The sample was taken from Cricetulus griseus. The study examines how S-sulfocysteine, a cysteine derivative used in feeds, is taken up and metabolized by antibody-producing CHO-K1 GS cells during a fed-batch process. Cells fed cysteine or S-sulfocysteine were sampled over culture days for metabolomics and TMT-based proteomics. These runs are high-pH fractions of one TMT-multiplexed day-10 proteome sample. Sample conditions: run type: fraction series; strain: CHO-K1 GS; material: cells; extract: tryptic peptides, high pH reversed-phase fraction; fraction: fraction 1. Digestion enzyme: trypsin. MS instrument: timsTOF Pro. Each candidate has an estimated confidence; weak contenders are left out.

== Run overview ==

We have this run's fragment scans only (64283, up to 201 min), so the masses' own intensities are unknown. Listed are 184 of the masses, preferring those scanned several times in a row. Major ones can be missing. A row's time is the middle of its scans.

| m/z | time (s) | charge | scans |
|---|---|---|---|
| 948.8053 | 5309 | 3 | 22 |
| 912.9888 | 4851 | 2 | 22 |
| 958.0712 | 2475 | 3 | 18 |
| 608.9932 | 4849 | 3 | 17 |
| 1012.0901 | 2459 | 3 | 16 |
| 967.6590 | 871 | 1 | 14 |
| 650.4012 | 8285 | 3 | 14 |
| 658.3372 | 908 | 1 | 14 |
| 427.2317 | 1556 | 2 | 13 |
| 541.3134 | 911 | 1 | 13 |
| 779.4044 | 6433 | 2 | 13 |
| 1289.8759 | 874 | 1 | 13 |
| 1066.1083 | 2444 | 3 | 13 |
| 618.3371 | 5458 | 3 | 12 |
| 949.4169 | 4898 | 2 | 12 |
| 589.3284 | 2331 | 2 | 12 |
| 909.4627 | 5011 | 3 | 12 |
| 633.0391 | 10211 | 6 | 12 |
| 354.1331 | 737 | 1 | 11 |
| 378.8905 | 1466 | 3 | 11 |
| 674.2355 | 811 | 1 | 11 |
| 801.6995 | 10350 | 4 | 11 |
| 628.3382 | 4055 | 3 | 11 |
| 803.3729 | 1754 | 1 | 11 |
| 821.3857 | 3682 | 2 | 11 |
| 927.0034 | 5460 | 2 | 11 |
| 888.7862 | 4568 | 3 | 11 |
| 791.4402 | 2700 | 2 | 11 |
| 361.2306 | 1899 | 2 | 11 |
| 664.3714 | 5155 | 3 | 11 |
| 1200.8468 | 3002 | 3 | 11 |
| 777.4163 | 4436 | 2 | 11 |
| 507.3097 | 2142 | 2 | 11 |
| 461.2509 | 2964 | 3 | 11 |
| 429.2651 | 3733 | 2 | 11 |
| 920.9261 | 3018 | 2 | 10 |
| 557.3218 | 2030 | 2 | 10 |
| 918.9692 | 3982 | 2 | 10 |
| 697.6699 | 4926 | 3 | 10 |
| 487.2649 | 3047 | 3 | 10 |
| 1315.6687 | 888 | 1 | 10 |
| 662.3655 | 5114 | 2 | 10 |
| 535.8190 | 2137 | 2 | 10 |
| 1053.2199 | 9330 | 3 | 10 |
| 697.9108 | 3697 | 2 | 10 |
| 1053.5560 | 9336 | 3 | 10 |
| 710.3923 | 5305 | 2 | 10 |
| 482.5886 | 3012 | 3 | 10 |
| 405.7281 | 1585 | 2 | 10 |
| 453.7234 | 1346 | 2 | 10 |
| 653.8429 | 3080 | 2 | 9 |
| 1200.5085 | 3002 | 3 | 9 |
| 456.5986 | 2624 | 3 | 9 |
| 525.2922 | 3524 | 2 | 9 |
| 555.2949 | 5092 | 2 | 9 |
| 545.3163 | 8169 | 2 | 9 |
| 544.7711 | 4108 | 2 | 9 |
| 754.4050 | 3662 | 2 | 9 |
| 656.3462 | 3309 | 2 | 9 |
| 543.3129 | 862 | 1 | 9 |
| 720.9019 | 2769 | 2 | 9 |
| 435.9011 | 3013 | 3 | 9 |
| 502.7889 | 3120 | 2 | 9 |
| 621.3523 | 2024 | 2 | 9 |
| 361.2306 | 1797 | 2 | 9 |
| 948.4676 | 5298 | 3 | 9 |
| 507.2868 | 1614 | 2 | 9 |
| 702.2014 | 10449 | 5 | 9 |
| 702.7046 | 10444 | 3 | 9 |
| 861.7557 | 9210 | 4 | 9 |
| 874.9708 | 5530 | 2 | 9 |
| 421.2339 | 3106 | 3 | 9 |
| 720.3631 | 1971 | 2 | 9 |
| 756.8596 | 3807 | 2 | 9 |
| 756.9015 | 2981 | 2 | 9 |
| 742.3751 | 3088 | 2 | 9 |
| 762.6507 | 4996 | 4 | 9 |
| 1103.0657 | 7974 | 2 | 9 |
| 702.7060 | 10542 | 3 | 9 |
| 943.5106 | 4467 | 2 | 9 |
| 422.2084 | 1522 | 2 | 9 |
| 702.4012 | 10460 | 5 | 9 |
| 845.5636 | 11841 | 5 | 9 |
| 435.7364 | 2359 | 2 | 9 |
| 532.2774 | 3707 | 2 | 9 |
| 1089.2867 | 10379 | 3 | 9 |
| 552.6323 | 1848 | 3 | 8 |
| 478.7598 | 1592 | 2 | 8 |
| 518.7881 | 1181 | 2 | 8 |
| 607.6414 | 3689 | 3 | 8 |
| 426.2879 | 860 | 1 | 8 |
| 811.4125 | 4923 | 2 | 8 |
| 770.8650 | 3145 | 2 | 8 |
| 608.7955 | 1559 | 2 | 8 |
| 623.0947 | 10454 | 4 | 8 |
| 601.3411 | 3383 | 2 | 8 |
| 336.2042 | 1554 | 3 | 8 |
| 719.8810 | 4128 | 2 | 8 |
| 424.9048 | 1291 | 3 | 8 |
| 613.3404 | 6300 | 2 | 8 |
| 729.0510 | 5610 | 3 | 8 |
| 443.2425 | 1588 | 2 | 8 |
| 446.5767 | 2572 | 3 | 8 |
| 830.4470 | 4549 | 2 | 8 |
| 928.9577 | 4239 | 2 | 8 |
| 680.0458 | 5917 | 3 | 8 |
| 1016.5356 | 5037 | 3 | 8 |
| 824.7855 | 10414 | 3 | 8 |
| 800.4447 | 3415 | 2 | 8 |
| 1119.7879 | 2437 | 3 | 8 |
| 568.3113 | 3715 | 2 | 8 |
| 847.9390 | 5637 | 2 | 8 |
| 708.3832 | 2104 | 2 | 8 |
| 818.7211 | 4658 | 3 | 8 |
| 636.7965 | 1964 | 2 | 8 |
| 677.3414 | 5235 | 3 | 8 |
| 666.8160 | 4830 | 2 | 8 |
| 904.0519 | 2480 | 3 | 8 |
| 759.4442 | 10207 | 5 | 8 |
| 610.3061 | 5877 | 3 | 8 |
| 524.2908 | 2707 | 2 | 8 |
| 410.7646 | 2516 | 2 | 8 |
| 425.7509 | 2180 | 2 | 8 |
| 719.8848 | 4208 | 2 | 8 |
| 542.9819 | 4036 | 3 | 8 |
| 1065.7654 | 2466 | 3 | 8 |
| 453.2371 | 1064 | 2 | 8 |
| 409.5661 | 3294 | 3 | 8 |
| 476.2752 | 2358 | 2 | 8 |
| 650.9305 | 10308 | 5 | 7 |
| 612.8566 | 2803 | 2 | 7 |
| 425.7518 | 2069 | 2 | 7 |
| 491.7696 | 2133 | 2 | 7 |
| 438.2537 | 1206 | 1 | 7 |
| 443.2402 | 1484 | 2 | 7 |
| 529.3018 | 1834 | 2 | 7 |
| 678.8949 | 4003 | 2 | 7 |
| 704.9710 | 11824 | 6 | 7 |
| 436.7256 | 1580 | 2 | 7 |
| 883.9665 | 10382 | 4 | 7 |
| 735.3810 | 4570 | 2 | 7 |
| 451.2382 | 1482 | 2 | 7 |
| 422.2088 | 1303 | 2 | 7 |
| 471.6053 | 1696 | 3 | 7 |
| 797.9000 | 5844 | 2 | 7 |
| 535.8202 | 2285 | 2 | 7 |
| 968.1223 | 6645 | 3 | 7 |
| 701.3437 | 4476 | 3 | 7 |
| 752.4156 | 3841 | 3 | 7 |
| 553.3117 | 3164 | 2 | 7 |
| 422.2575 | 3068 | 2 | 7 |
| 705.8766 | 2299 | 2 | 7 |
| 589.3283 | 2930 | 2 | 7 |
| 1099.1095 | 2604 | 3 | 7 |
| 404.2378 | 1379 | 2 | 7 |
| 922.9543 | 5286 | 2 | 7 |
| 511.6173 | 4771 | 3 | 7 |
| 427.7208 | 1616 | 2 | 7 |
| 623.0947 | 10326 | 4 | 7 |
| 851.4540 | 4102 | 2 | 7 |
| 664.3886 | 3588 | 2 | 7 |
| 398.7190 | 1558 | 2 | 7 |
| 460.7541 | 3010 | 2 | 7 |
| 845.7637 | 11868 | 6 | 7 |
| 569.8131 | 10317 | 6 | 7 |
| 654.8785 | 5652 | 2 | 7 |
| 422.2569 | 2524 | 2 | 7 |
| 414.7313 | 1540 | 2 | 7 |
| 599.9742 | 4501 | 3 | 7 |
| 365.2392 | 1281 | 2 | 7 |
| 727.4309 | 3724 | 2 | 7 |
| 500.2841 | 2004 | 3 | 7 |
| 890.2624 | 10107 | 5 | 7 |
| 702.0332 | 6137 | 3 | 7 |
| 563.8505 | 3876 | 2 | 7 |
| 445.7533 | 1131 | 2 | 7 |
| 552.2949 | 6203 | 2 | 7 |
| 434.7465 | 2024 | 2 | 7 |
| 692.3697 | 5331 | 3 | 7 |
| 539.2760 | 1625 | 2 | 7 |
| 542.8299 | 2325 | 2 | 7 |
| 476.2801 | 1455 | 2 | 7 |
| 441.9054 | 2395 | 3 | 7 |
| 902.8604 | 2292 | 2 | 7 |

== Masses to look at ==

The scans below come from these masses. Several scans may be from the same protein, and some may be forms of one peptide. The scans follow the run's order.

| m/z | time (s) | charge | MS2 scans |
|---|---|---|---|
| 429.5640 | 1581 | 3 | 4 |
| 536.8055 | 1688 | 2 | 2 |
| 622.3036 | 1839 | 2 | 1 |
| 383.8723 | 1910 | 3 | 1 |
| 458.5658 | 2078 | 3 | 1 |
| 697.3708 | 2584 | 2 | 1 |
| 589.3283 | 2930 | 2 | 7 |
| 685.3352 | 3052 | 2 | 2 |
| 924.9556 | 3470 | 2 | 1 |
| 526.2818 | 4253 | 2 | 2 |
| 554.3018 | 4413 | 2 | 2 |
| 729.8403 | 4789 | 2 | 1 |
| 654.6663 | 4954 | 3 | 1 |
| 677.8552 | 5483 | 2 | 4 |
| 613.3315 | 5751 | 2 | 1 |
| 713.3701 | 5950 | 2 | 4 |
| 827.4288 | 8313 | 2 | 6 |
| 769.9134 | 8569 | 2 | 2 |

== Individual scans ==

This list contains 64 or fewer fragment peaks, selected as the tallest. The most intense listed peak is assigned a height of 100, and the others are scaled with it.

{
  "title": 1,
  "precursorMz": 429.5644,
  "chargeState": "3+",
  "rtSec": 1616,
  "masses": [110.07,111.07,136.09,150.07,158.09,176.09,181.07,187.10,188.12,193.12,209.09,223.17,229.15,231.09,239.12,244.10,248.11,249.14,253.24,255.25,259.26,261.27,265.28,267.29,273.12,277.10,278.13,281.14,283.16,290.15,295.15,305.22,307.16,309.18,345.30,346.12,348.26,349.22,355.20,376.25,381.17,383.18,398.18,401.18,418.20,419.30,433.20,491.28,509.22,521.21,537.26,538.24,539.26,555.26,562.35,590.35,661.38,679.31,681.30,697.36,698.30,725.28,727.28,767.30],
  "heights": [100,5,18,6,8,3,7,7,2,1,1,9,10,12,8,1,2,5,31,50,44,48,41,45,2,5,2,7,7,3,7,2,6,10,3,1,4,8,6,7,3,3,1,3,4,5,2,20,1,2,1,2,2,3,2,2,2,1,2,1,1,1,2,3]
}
Assignment: [TMTpro]-ADVAAHQDR
Confidence in the match: fair
From: Spectrin alpha chain, non-erythrocytic 1 (Sptan1, A0A8C2QFY8), if the peptide is right
Fragment assignments: 110.07 is imm(H), 491.28 is b2, 158.09 is y1-NH3, 376.25 is b1, 418.20 is y3, 348.26 is a1, 290.15 is y2, 555.26 is y4, 401.18 is y3-NH3, 590.35 is b3, 562.35 is a3, 538.24 is y4-NH3, 273.12 is y2-NH3, 278.13 is y4^2+, 661.38 is b4, 679.31 is y6-H2O, 537.26 is y4-H2O

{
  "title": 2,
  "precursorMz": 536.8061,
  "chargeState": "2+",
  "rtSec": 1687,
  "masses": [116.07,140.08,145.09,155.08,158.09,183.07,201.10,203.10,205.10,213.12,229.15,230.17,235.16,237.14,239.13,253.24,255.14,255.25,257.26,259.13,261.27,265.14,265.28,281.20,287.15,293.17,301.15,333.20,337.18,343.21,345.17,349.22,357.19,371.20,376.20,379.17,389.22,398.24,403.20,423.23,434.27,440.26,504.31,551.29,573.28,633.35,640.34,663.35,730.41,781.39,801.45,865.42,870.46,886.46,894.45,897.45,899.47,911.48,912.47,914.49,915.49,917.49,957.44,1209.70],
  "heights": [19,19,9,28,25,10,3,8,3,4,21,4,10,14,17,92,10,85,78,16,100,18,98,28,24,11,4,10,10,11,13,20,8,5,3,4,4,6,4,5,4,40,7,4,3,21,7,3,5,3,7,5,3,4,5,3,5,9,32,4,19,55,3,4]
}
Assignment: [TMTpro]-QAEPAPR
Confidence in the match: good
From: RIKEN cDNA A430005L14 gene (CUNH1orf174, A0A8C2LMB0)
Fragment assignments: 440.26 is y4, 158.09 is y1-NH3, 633.35 is b3, 343.21 is y3, 255.14 is y2-NH3, 640.34 is y6, 504.31 is b2, 801.45 is b5, 423.23 is y4-NH3, 730.41 is b4, 551.29 is y5-H2O

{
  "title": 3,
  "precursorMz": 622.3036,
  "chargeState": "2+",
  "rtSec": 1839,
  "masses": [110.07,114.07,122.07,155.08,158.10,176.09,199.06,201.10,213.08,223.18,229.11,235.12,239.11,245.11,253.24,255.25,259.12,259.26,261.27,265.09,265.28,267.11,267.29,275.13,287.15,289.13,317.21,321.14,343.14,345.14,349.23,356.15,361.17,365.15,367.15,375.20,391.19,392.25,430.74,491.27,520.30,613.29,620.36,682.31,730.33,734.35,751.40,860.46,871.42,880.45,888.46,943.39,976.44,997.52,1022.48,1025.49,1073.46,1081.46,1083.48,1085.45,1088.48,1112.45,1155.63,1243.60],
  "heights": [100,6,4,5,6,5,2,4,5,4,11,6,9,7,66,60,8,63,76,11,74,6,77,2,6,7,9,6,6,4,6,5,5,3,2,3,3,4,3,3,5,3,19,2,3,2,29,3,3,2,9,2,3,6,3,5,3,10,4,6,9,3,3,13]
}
Assignment: no confident match

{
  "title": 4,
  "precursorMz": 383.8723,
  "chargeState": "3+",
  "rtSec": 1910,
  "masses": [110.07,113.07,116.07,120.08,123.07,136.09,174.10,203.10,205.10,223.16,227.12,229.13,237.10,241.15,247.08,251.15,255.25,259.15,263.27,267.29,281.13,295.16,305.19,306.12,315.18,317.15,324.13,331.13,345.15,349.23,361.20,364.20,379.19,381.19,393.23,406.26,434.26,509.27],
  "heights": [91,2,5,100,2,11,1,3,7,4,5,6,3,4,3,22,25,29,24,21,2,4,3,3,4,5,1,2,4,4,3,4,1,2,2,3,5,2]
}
Assignment: [TMTpro]-EAHDAFR
Confidence in the match: tentative
From: Spectrin alpha chain, non-erythrocytic 1 (Sptan1, A0A8C2QFY8), if the peptide is right
Fragment assignments: 120.08 is imm(F), 110.07 is imm(H), 434.26 is b1, 406.26 is a1, 393.23 is y3, 324.13 is internal AHD, 379.19 is b4^2+

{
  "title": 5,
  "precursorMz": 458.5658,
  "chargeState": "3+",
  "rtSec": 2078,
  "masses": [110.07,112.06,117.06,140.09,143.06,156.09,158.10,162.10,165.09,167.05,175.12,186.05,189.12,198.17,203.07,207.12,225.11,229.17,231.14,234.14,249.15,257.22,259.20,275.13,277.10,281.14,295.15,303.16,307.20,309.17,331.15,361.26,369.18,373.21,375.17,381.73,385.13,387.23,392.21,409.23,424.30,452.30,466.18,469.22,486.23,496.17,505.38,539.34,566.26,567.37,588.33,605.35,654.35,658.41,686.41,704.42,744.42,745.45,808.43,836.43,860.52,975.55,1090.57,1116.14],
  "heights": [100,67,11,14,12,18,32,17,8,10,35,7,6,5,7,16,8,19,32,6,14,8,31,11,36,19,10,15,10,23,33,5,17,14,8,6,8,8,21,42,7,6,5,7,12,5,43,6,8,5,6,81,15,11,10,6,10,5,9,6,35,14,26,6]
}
Assignment: [Acetyl]-SGPDDVRPVPHR
Confidence in the match: fair
From: Cyclin-dependent kinase inhibitor 1 (Cdkn1a, A0A9J7H8C1), if the peptide is right
Fragment assignments: 110.07 is imm(H), 605.35 is y5, 409.23 is y3, 175.12 is y1, 860.52 is y7, 1090.57 is y9, 392.21 is y3-NH3, 975.55 is y8, 486.23 is internal DDVR, 295.15 is y2-NH3, 744.42 is y6-NH3, 385.13 is internal GPDD, 452.30 is internal VRPV, 588.33 is y5-NH3, 496.17 is b5-H2O

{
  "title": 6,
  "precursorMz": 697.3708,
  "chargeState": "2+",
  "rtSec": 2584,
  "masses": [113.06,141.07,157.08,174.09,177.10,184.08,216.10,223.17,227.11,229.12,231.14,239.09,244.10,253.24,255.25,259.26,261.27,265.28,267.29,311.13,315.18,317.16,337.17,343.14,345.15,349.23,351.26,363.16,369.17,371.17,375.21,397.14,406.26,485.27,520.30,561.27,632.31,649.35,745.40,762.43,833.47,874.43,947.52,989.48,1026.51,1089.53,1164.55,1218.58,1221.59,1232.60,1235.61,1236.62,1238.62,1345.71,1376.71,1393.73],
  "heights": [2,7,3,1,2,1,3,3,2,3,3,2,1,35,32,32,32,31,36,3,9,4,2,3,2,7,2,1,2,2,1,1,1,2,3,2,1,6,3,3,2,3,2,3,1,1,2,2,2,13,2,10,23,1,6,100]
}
Assignment: [TMTpro]-TNEIANANSR
Confidence in the match: good
From: Ribosomal protein L19 (Rpl19, A0A8C2LN94)
Fragment assignments: 1393.73 is precursor, 649.35 is b3, 762.43 is b4, 745.40 is y7, 874.43 is y8, 520.30 is b2, 833.47 is b5, 561.27 is y5, 947.52 is b6, 632.31 is y6, 406.26 is b1

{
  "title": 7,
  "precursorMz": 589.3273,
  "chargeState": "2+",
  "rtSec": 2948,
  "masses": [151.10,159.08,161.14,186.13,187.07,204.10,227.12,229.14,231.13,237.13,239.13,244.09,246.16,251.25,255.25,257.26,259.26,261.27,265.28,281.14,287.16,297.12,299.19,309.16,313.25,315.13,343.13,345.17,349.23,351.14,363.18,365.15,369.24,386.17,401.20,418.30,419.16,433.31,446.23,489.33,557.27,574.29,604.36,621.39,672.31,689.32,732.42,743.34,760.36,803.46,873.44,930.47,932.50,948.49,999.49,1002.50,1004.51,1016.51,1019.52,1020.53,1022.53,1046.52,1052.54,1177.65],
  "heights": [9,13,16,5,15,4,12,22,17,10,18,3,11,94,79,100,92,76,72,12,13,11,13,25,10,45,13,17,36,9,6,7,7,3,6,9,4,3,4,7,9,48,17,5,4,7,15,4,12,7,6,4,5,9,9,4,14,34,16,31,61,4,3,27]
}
Assignment: [TMTpro]-LADQAEAR
Confidence in the match: fair
From: Ribosomal protein L19 (Rpl19, A0A8C2LN94), if the peptide is right
Fragment assignments: 574.29 is y5, 1177.65 is precursor, 604.36 is b3, 732.42 is b4, 760.36 is y7, 246.16 is y2, 418.30 is b1, 557.27 is y5-NH3, 489.33 is b2, 689.32 is y6, 803.46 is b5, 932.50 is b6

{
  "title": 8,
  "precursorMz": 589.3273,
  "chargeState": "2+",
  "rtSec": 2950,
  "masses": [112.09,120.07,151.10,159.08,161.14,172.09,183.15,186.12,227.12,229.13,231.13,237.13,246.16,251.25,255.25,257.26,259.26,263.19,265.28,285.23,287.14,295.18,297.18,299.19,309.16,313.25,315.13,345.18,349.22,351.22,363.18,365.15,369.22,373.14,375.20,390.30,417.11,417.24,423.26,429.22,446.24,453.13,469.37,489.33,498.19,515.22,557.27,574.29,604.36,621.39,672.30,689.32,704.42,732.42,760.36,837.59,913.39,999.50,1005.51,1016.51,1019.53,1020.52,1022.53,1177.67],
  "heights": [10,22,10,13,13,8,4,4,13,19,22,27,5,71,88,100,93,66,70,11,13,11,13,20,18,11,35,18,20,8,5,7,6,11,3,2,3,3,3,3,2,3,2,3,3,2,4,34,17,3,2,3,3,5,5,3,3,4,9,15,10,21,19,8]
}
Assignment: [TMTpro]-LADQAEAR
Confidence in the match: good
From: Ribosomal protein L19 (Rpl19, A0A8C2LN94)
Fragment assignments: 574.29 is y5, 229.13 is y2-NH3, 604.36 is b3, 246.16 is y2, 760.36 is y7, 732.42 is b4, 557.27 is y5-NH3, 689.32 is y6, 704.42 is a4, 489.33 is b2, 375.20 is y3, 672.30 is y6-NH3, 390.30 is a1, 446.24 is y4

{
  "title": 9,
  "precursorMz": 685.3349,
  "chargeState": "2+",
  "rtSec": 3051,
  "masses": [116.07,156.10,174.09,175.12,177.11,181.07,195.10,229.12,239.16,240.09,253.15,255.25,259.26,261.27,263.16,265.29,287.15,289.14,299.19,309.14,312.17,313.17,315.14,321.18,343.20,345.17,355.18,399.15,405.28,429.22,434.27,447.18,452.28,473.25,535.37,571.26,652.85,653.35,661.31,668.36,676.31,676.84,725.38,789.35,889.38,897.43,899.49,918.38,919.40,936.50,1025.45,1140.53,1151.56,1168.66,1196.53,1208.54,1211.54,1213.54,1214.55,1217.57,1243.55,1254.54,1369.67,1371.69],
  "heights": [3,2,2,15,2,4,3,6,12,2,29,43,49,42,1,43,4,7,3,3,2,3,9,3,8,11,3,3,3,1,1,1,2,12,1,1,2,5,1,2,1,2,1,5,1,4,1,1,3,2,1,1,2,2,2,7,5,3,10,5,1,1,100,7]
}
Assignment: [TMTpro]-FESGGDGSPGR
Confidence in the match: good
From: SZT2 subunit of KICSTOR complex (Szt2, A0A8C2N615)
Fragment assignments: 1369.67 is precursor, 175.12 is y1, 473.25 is y5, 789.35 is y9, 897.43 is b6, 452.28 is b1, 312.17 is y3-NH3, 668.36 is b3, 725.38 is b4

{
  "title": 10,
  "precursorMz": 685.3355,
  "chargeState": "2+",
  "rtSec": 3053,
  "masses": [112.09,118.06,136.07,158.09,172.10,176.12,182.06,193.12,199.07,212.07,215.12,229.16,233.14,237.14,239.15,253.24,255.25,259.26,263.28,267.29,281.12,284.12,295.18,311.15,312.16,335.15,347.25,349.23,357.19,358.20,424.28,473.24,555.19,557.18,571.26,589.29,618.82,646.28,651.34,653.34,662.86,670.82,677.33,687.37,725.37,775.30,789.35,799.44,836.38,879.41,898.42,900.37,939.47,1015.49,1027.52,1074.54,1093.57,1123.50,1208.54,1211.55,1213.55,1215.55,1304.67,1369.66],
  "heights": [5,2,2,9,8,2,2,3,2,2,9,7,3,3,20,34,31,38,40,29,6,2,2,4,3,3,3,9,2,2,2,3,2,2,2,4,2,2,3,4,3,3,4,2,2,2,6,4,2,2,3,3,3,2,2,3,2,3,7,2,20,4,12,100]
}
Same precursor as scan 9 and at about the same time. The peaks in common include that scan's b4, y5 and y9.
Assignment: [TMTpro]-FESGGDGSPGR
Confidence in the match: good
From: SZT2 subunit of KICSTOR complex (Szt2, A0A8C2N615)
Fragment assignments: 1369.66 is precursor, 215.12 is y2-NH3, 158.09 is y1-NH3, 789.35 is y9, 112.09 is imm(R-NH3), 473.24 is y5, 312.16 is y3-NH3, 900.37 is y10-H2O, 879.41 is b6-H2O, 571.26 is y6-NH3, 725.37 is b4, 424.28 is a1

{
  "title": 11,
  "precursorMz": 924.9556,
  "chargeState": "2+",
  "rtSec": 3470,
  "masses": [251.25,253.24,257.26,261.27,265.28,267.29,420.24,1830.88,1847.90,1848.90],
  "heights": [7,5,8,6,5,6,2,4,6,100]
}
Assignment: [TMTpro]-DPNETNEIANANSR
Confidence in the match: tentative
From: Ribosomal protein L19 (Rpl19, A0A8C2LN94), if the peptide is right
Fragment assignments: 1848.90 is precursor, 420.24 is b1

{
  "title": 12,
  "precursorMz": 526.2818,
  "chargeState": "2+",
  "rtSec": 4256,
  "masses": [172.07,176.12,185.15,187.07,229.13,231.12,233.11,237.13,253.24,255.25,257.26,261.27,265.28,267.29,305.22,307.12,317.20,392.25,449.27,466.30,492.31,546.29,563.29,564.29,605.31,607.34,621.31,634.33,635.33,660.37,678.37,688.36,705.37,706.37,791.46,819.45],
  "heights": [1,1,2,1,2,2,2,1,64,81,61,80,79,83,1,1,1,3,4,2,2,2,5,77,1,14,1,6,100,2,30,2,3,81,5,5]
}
Assignment: [TMTpro]-SGDAAIVD
Confidence in the match: firm
From: Elongation factor 1-alpha 1 (EEF1A1, P62629)
Fragment assignments: 635.33 is b4, 706.37 is b5, 564.29 is b3, 678.37 is a5, 607.34 is a4, 819.45 is b6, 791.46 is a6, 449.27 is b2, 392.25 is b1, 688.36 is b5-H2O, 233.11 is y2

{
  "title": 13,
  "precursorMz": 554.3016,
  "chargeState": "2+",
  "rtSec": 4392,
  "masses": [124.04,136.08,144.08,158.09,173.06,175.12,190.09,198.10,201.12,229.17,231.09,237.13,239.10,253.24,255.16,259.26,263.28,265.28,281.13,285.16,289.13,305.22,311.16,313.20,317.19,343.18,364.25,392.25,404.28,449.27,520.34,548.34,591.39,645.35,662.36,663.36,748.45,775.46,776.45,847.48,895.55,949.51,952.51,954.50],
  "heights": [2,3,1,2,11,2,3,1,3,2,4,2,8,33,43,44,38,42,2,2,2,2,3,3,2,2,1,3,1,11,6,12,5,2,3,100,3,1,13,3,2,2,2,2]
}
Assignment: [TMTpro]-VSDGLAQGG
Confidence in the match: good
From: SZT2 subunit of KICSTOR complex (Szt2, A0A8C2N615)
Fragment assignments: 663.36 is b4, 776.45 is b5, 748.45 is a5, 847.48 is b6, 645.35 is b4-H2O, 404.28 is b1

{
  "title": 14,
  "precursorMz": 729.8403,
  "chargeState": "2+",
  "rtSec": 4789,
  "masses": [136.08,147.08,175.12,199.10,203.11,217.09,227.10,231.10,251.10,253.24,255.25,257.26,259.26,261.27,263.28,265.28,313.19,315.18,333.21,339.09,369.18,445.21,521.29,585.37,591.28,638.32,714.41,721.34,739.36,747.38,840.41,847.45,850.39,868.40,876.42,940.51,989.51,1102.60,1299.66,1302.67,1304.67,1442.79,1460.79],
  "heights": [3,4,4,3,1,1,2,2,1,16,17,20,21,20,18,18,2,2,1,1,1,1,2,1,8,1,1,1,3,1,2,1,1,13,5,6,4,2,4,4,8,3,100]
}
Assignment: [TMTpro]-MDSTEPPYSQ
Confidence in the match: fair
From: Elongation factor 1-alpha 1 (EEF1A1, P62629), if the peptide is right
Fragment assignments: 868.40 is b5, 591.28 is y5, 147.08 is y1, 136.08 is imm(Y), 739.36 is b4, 840.41 is a5, 850.39 is b5-H2O, 721.34 is b4-H2O, 638.32 is b3

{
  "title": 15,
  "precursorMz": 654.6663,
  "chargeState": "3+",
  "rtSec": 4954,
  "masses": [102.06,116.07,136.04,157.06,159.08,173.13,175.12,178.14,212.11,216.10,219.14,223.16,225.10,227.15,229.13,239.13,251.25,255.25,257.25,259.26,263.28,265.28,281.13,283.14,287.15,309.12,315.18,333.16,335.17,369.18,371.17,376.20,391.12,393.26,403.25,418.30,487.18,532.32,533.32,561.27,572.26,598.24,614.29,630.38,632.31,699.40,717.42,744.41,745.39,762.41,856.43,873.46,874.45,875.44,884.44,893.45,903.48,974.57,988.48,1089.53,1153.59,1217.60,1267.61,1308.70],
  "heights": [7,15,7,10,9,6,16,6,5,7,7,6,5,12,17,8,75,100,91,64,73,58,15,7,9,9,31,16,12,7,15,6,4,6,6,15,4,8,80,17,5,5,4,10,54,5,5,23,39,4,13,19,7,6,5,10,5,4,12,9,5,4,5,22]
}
Compared with scan 6, the neutral mass is about 568.25 Da heavier. Shared peaks include scan 6's y5, y6, y7 and y8. Shifted by that mass: scan 6's b3 to 1217.60 (b8 here).
Assignment: [TMTpro]-LDPNETNEIANANSR
Confidence in the match: firm
From: Ribosomal protein L19 (Rpl19, A0A8C2LN94)
Fragment assignments: 533.32 is b2, 632.31 is y6, 745.39 is y7, 744.41 is b4, 873.46 is b5, 561.27 is y5, 175.12 is y1, 371.17 is internal ANAN, 418.30 is b1, 856.43 is b5-NH3, 988.48 is y9, 630.38 is b3, 1089.53 is y10, 874.45 is y8, 102.06 is imm(E), 376.20 is y3, 614.29 is y6-H2O, 1217.60 is b8

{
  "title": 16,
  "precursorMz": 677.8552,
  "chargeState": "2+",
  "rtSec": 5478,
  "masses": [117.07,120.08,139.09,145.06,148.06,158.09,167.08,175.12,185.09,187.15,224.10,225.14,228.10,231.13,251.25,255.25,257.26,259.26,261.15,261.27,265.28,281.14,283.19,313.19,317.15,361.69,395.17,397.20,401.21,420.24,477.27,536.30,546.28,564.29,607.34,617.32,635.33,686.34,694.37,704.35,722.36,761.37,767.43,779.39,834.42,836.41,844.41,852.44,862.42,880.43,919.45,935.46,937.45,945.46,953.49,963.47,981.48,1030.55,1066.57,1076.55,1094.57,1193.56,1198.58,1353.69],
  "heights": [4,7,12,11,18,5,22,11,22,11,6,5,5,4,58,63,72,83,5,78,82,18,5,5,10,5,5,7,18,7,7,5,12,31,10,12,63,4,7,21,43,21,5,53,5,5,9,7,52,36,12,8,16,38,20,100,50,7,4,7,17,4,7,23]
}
Assignment: [TMTpro]-DGSASGTTLLE
Confidence in the match: firm
From: Elongation factor 1-alpha 1 (EEF1A1, P62629)
Fragment assignments: 963.47 is b8-H2O, 635.33 is b4, 779.39 is b6, 862.42 is b7-H2O, 981.48 is b8, 722.36 is b5, 880.43 is b7, 564.29 is b3, 704.35 is b5-H2O, 761.37 is b6-H2O, 953.49 is a8, 148.06 is y1, 1094.57 is b9, 546.28 is b3-H2O, 617.32 is b4-H2O, 607.34 is a4, 935.46 is y10, 1076.55 is b9-H2O, 694.37 is a5, 852.44 is a7, 477.27 is b2, 420.24 is b1, 261.15 is y2, 536.30 is a3, 1066.57 is a9

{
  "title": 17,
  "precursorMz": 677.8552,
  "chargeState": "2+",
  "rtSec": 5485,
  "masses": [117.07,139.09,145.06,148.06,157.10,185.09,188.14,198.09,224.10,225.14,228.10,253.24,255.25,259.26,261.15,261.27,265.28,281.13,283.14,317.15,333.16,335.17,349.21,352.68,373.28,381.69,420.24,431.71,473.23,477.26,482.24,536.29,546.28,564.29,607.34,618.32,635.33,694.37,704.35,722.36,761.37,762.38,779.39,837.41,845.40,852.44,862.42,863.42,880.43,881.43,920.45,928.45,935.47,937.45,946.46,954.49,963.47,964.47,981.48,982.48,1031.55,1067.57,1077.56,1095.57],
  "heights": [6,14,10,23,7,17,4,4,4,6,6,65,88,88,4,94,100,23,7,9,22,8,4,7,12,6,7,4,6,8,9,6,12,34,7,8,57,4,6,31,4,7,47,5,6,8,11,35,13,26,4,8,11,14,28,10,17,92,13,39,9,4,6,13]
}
Same precursor as scan 16 and at about the same time. Recurring here: that scan's b4, b5, b6, b7, b8, y1, y2 and y10.
Assignment: [TMTpro]-DGSASGTTLLE
Confidence in the match: firm
From: Elongation factor 1-alpha 1 (EEF1A1, P62629)
Fragment assignments: 635.33 is b4, 779.39 is b6, 564.29 is b3, 722.36 is b5, 148.06 is y1, 963.47 is b8-H2O, 981.48 is b8, 880.43 is b7, 546.28 is b3-H2O, 862.42 is b7-H2O, 935.47 is y10, 852.44 is a7, 477.26 is b2, 420.24 is b1, 607.34 is a4, 536.29 is a3, 704.35 is b5-H2O, 694.37 is a5, 761.37 is b6-H2O, 261.15 is y2

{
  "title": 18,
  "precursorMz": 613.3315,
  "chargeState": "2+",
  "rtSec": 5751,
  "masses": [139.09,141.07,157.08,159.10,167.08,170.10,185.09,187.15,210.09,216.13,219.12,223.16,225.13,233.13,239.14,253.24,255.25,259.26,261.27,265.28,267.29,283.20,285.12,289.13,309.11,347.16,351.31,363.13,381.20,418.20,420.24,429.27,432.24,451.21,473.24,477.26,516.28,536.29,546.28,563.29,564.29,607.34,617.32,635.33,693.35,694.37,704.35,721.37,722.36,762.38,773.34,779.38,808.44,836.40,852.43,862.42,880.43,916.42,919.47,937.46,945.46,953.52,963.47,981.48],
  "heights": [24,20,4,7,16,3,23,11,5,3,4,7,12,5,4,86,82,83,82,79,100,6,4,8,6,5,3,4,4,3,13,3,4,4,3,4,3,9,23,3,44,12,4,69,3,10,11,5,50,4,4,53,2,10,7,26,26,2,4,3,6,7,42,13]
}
Compared with scan 16, the neutral mass is about 129.05 Da lighter. The peaks in common include scan 16's b1, b2, b3, b4, b5, b6, b7 and b8.
Assignment: [TMTpro]-DGSASGTTLL
Confidence in the match: firm
From: Elongation factor 1-alpha 1 (EEF1A1, P62629)
Fragment assignments: 635.33 is b4, 779.38 is b6, 722.36 is b5, 564.29 is b3, 963.47 is b8-H2O, 862.42 is b7-H2O, 880.43 is b7, 546.28 is b3-H2O, 981.48 is b8, 420.24 is b1, 607.34 is a4, 704.35 is b5-H2O, 694.37 is a5, 852.43 is a7, 347.16 is internal SGTT, 477.26 is b2, 617.32 is b4-H2O, 429.27 is y4-H2O

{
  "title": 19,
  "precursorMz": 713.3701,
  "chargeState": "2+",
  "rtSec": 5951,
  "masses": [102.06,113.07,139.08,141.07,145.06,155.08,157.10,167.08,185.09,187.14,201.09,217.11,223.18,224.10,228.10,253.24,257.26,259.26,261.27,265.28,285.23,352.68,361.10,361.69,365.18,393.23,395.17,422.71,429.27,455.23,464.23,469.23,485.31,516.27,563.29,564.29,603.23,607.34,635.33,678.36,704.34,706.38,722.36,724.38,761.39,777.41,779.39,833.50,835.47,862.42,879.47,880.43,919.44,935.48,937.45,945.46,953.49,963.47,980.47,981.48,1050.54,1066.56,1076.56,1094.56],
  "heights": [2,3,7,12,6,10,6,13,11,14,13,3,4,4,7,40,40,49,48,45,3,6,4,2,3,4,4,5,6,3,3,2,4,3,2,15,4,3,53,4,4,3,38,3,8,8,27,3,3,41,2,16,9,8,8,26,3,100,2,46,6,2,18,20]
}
Against scan 16, this peptide measures about 71.03 Da heavier. Recurring here: that scan's b3, b4, b5, b6, b7, b8 and b9.
Assignment: [TMTpro]-DGSASGTTLLEA
Confidence in the match: firm
From: Elongation factor 1-alpha 1 (EEF1A1, P62629)
Fragment assignments: 963.47 is b8-H2O, 635.33 is b4, 981.48 is b8, 862.42 is b7-H2O, 722.36 is b5, 779.39 is b6, 1094.56 is b9, 1076.56 is b9-H2O, 880.43 is b7, 564.29 is b3, 201.09 is y2-H2O, 145.06 is internal GS, 429.27 is internal TTLL, 704.34 is b5-H2O, 953.49 is a8, 607.34 is a4, 1066.56 is a9

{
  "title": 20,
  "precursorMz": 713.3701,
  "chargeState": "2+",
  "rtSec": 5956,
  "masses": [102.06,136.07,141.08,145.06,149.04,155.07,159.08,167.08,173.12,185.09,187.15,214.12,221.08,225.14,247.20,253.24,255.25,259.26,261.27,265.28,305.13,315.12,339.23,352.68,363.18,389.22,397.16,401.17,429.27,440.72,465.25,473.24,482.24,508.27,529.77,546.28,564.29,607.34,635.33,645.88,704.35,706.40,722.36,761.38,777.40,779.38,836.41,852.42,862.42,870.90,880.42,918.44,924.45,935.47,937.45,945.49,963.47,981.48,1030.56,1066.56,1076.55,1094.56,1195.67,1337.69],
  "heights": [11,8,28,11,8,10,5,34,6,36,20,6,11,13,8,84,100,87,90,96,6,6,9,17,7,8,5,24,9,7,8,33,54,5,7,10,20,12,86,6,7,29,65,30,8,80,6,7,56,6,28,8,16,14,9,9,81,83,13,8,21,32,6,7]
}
Same precursor as scan 19 and at about the same time. Shared peaks include that scan's b3, b4, b5, b6, b7, b8 and b9.
Assignment: [TMTpro]-DGSASGTTLLEA
Confidence in the match: firm
From: Elongation factor 1-alpha 1 (EEF1A1, P62629)
Fragment assignments: 635.33 is b4, 981.48 is b8, 963.47 is b8-H2O, 779.38 is b6, 722.36 is b5, 862.42 is b7-H2O, 1094.56 is b9, 761.38 is b6-H2O, 880.42 is b7, 1076.55 is b9-H2O, 564.29 is b3, 607.34 is a4, 102.06 is imm(E), 546.28 is b3-H2O, 429.27 is internal TTLL, 1066.56 is a9, 704.35 is b5-H2O

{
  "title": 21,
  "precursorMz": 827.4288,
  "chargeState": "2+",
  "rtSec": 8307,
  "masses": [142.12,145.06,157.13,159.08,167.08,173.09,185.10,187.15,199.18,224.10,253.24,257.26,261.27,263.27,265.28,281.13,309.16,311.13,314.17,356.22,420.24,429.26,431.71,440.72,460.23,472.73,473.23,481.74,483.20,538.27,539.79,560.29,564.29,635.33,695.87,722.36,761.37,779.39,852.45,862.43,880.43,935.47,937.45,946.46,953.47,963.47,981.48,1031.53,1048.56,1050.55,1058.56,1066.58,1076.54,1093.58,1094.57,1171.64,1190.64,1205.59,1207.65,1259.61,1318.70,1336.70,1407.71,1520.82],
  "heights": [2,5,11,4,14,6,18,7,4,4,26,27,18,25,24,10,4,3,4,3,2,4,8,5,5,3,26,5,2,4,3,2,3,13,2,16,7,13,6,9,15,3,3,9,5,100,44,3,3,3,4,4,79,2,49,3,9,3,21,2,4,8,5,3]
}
Against scan 19, this peptide measures about 228.12 Da heavier. The peaks in common include that scan's b3, b4, b5, b6, b7, b8 and b9.
Assignment: [TMTpro]-DGSASGTTLLEALD
Confidence in the match: firm
From: Elongation factor 1-alpha 1 (EEF1A1, P62629)
Fragment assignments: 963.47 is b8-H2O, 1076.54 is b9-H2O, 1094.57 is b9, 981.48 is b8, 1207.65 is b10, 722.36 is b5, 880.43 is b7, 635.33 is b4, 779.39 is b6, 862.43 is b7-H2O, 1336.70 is b11, 761.37 is b6-H2O, 852.45 is a7, 1407.71 is b12, 145.06 is internal GS, 1318.70 is b11-H2O, 159.08 is internal SA, 564.29 is b3, 1520.82 is b13, 356.22 is internal LLE, 560.29 is y5, 420.24 is b1

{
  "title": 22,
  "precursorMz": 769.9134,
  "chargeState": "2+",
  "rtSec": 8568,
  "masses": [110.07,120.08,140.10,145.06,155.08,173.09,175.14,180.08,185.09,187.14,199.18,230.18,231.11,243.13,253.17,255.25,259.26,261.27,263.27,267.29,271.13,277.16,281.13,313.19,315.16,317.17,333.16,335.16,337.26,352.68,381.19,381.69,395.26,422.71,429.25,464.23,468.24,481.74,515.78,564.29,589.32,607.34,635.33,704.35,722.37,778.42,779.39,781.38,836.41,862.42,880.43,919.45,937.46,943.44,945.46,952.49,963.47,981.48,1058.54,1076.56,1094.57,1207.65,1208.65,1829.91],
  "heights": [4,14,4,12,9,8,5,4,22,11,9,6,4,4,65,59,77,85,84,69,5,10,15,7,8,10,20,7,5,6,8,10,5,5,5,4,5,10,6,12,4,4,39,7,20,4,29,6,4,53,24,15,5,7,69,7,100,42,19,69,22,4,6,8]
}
Compared with scan 19, this peptide measures about 113.09 Da heavier. Shared peaks include that scan's b3, b4, b5, b6, b7, b8 and b9.
Assignment: [TMTpro]-DGSASGTTLLEAL
Confidence in the match: firm
From: Elongation factor 1-alpha 1 (EEF1A1, P62629)
Fragment assignments: 963.47 is b8-H2O, 1076.56 is b9-H2O, 862.42 is b7-H2O, 981.48 is b8, 635.33 is b4, 779.39 is b6, 880.43 is b7, 1094.57 is b9, 722.37 is b5, 564.29 is b3, 704.35 is b5-H2O, 1208.65 is b10 iso1, 607.34 is a4, 1207.65 is b10

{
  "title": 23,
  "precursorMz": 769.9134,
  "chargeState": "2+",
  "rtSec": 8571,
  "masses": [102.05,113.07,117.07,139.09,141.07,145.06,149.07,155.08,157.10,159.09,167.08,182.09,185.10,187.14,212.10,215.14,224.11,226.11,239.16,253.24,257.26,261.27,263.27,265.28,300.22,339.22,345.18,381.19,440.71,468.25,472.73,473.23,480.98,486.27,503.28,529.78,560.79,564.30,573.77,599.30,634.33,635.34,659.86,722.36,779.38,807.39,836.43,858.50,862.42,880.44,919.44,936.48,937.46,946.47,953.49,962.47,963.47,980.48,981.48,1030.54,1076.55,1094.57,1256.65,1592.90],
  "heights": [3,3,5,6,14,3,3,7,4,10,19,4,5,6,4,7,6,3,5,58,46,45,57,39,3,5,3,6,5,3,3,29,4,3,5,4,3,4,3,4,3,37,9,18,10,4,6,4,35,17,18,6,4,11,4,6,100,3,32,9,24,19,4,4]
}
Same precursor as scan 22 and at about the same time. Shared peaks include that scan's b3, b4, b5, b6, b7, b8 and b9.
Assignment: [TMTpro]-DGSASGTTLLEAL
Confidence in the match: firm
From: Elongation factor 1-alpha 1 (EEF1A1, P62629)
Fragment assignments: 963.47 is b8-H2O, 635.34 is b4, 862.42 is b7-H2O, 981.48 is b8, 1076.55 is b9-H2O, 1094.57 is b9, 722.36 is b5, 880.44 is b7, 779.38 is b6, 953.49 is a8, 564.30 is b3

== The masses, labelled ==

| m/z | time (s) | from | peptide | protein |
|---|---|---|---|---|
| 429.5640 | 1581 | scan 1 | [TMTpro]-ADVAAHQDR (uncertain) | Sptan1, if the peptide is right |
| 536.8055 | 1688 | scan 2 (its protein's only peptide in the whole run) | [TMTpro]-QAEPAPR | CUNH1orf174 (rests on one peptide) |
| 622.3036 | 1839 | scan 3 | not assigned | - |
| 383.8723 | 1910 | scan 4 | [TMTpro]-EAHDAFR (uncertain) | Sptan1, if the peptide is right |
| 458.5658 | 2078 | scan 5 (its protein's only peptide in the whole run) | [Acetyl]-SGPDDVRPVPHR (uncertain) | Cdkn1a, if the peptide is right (rests on one peptide) |
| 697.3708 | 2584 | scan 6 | [TMTpro]-TNEIANANSR | Rpl19 |
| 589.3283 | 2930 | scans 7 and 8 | [TMTpro]-LADQAEAR | Rpl19 |
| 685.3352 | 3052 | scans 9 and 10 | [TMTpro]-FESGGDGSPGR | Szt2 |
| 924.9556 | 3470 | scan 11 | [TMTpro]-DPNETNEIANANSR (uncertain) | Rpl19, if the peptide is right |
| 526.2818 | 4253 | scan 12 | [TMTpro]-SGDAAIVD | EEF1A1 |
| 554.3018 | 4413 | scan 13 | [TMTpro]-VSDGLAQGG | Szt2 |
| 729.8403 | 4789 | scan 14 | [TMTpro]-MDSTEPPYSQ (uncertain) | EEF1A1, if the peptide is right |
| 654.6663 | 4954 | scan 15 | [TMTpro]-LDPNETNEIANANSR | Rpl19 |
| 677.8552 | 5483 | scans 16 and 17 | [TMTpro]-DGSASGTTLLE | EEF1A1 |
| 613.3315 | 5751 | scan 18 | [TMTpro]-DGSASGTTLL | EEF1A1 |
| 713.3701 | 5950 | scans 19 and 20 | [TMTpro]-DGSASGTTLLEA | EEF1A1 |
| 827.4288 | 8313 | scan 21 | [TMTpro]-DGSASGTTLLEALD | EEF1A1 |
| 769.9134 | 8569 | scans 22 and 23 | [TMTpro]-DGSASGTTLLEAL | EEF1A1 |

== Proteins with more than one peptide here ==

- Scans 6, 8 and 15: 3 peptides of Ribosomal protein L19 (Rpl19, A0A8C2LN94). These scans cover residues 24-38 and 155-162 of its 196 residues. Scans 7 and 11 may belong here too.
- Scans 9, 10 and 13: 2 peptides of SZT2 subunit of KICSTOR complex (Szt2, A0A8C2N615). These scans cover residues 980-988 and 2636-2646 of its 3436 residues.
- Scans 12, 16, 17, 18, 19, 20, 21, 22 and 23: 6 peptides of Elongation factor 1-alpha 1 (EEF1A1, P62629). These scans cover residues 220-233 and 396-403 of its 462 residues. Scan 14 may belong here too.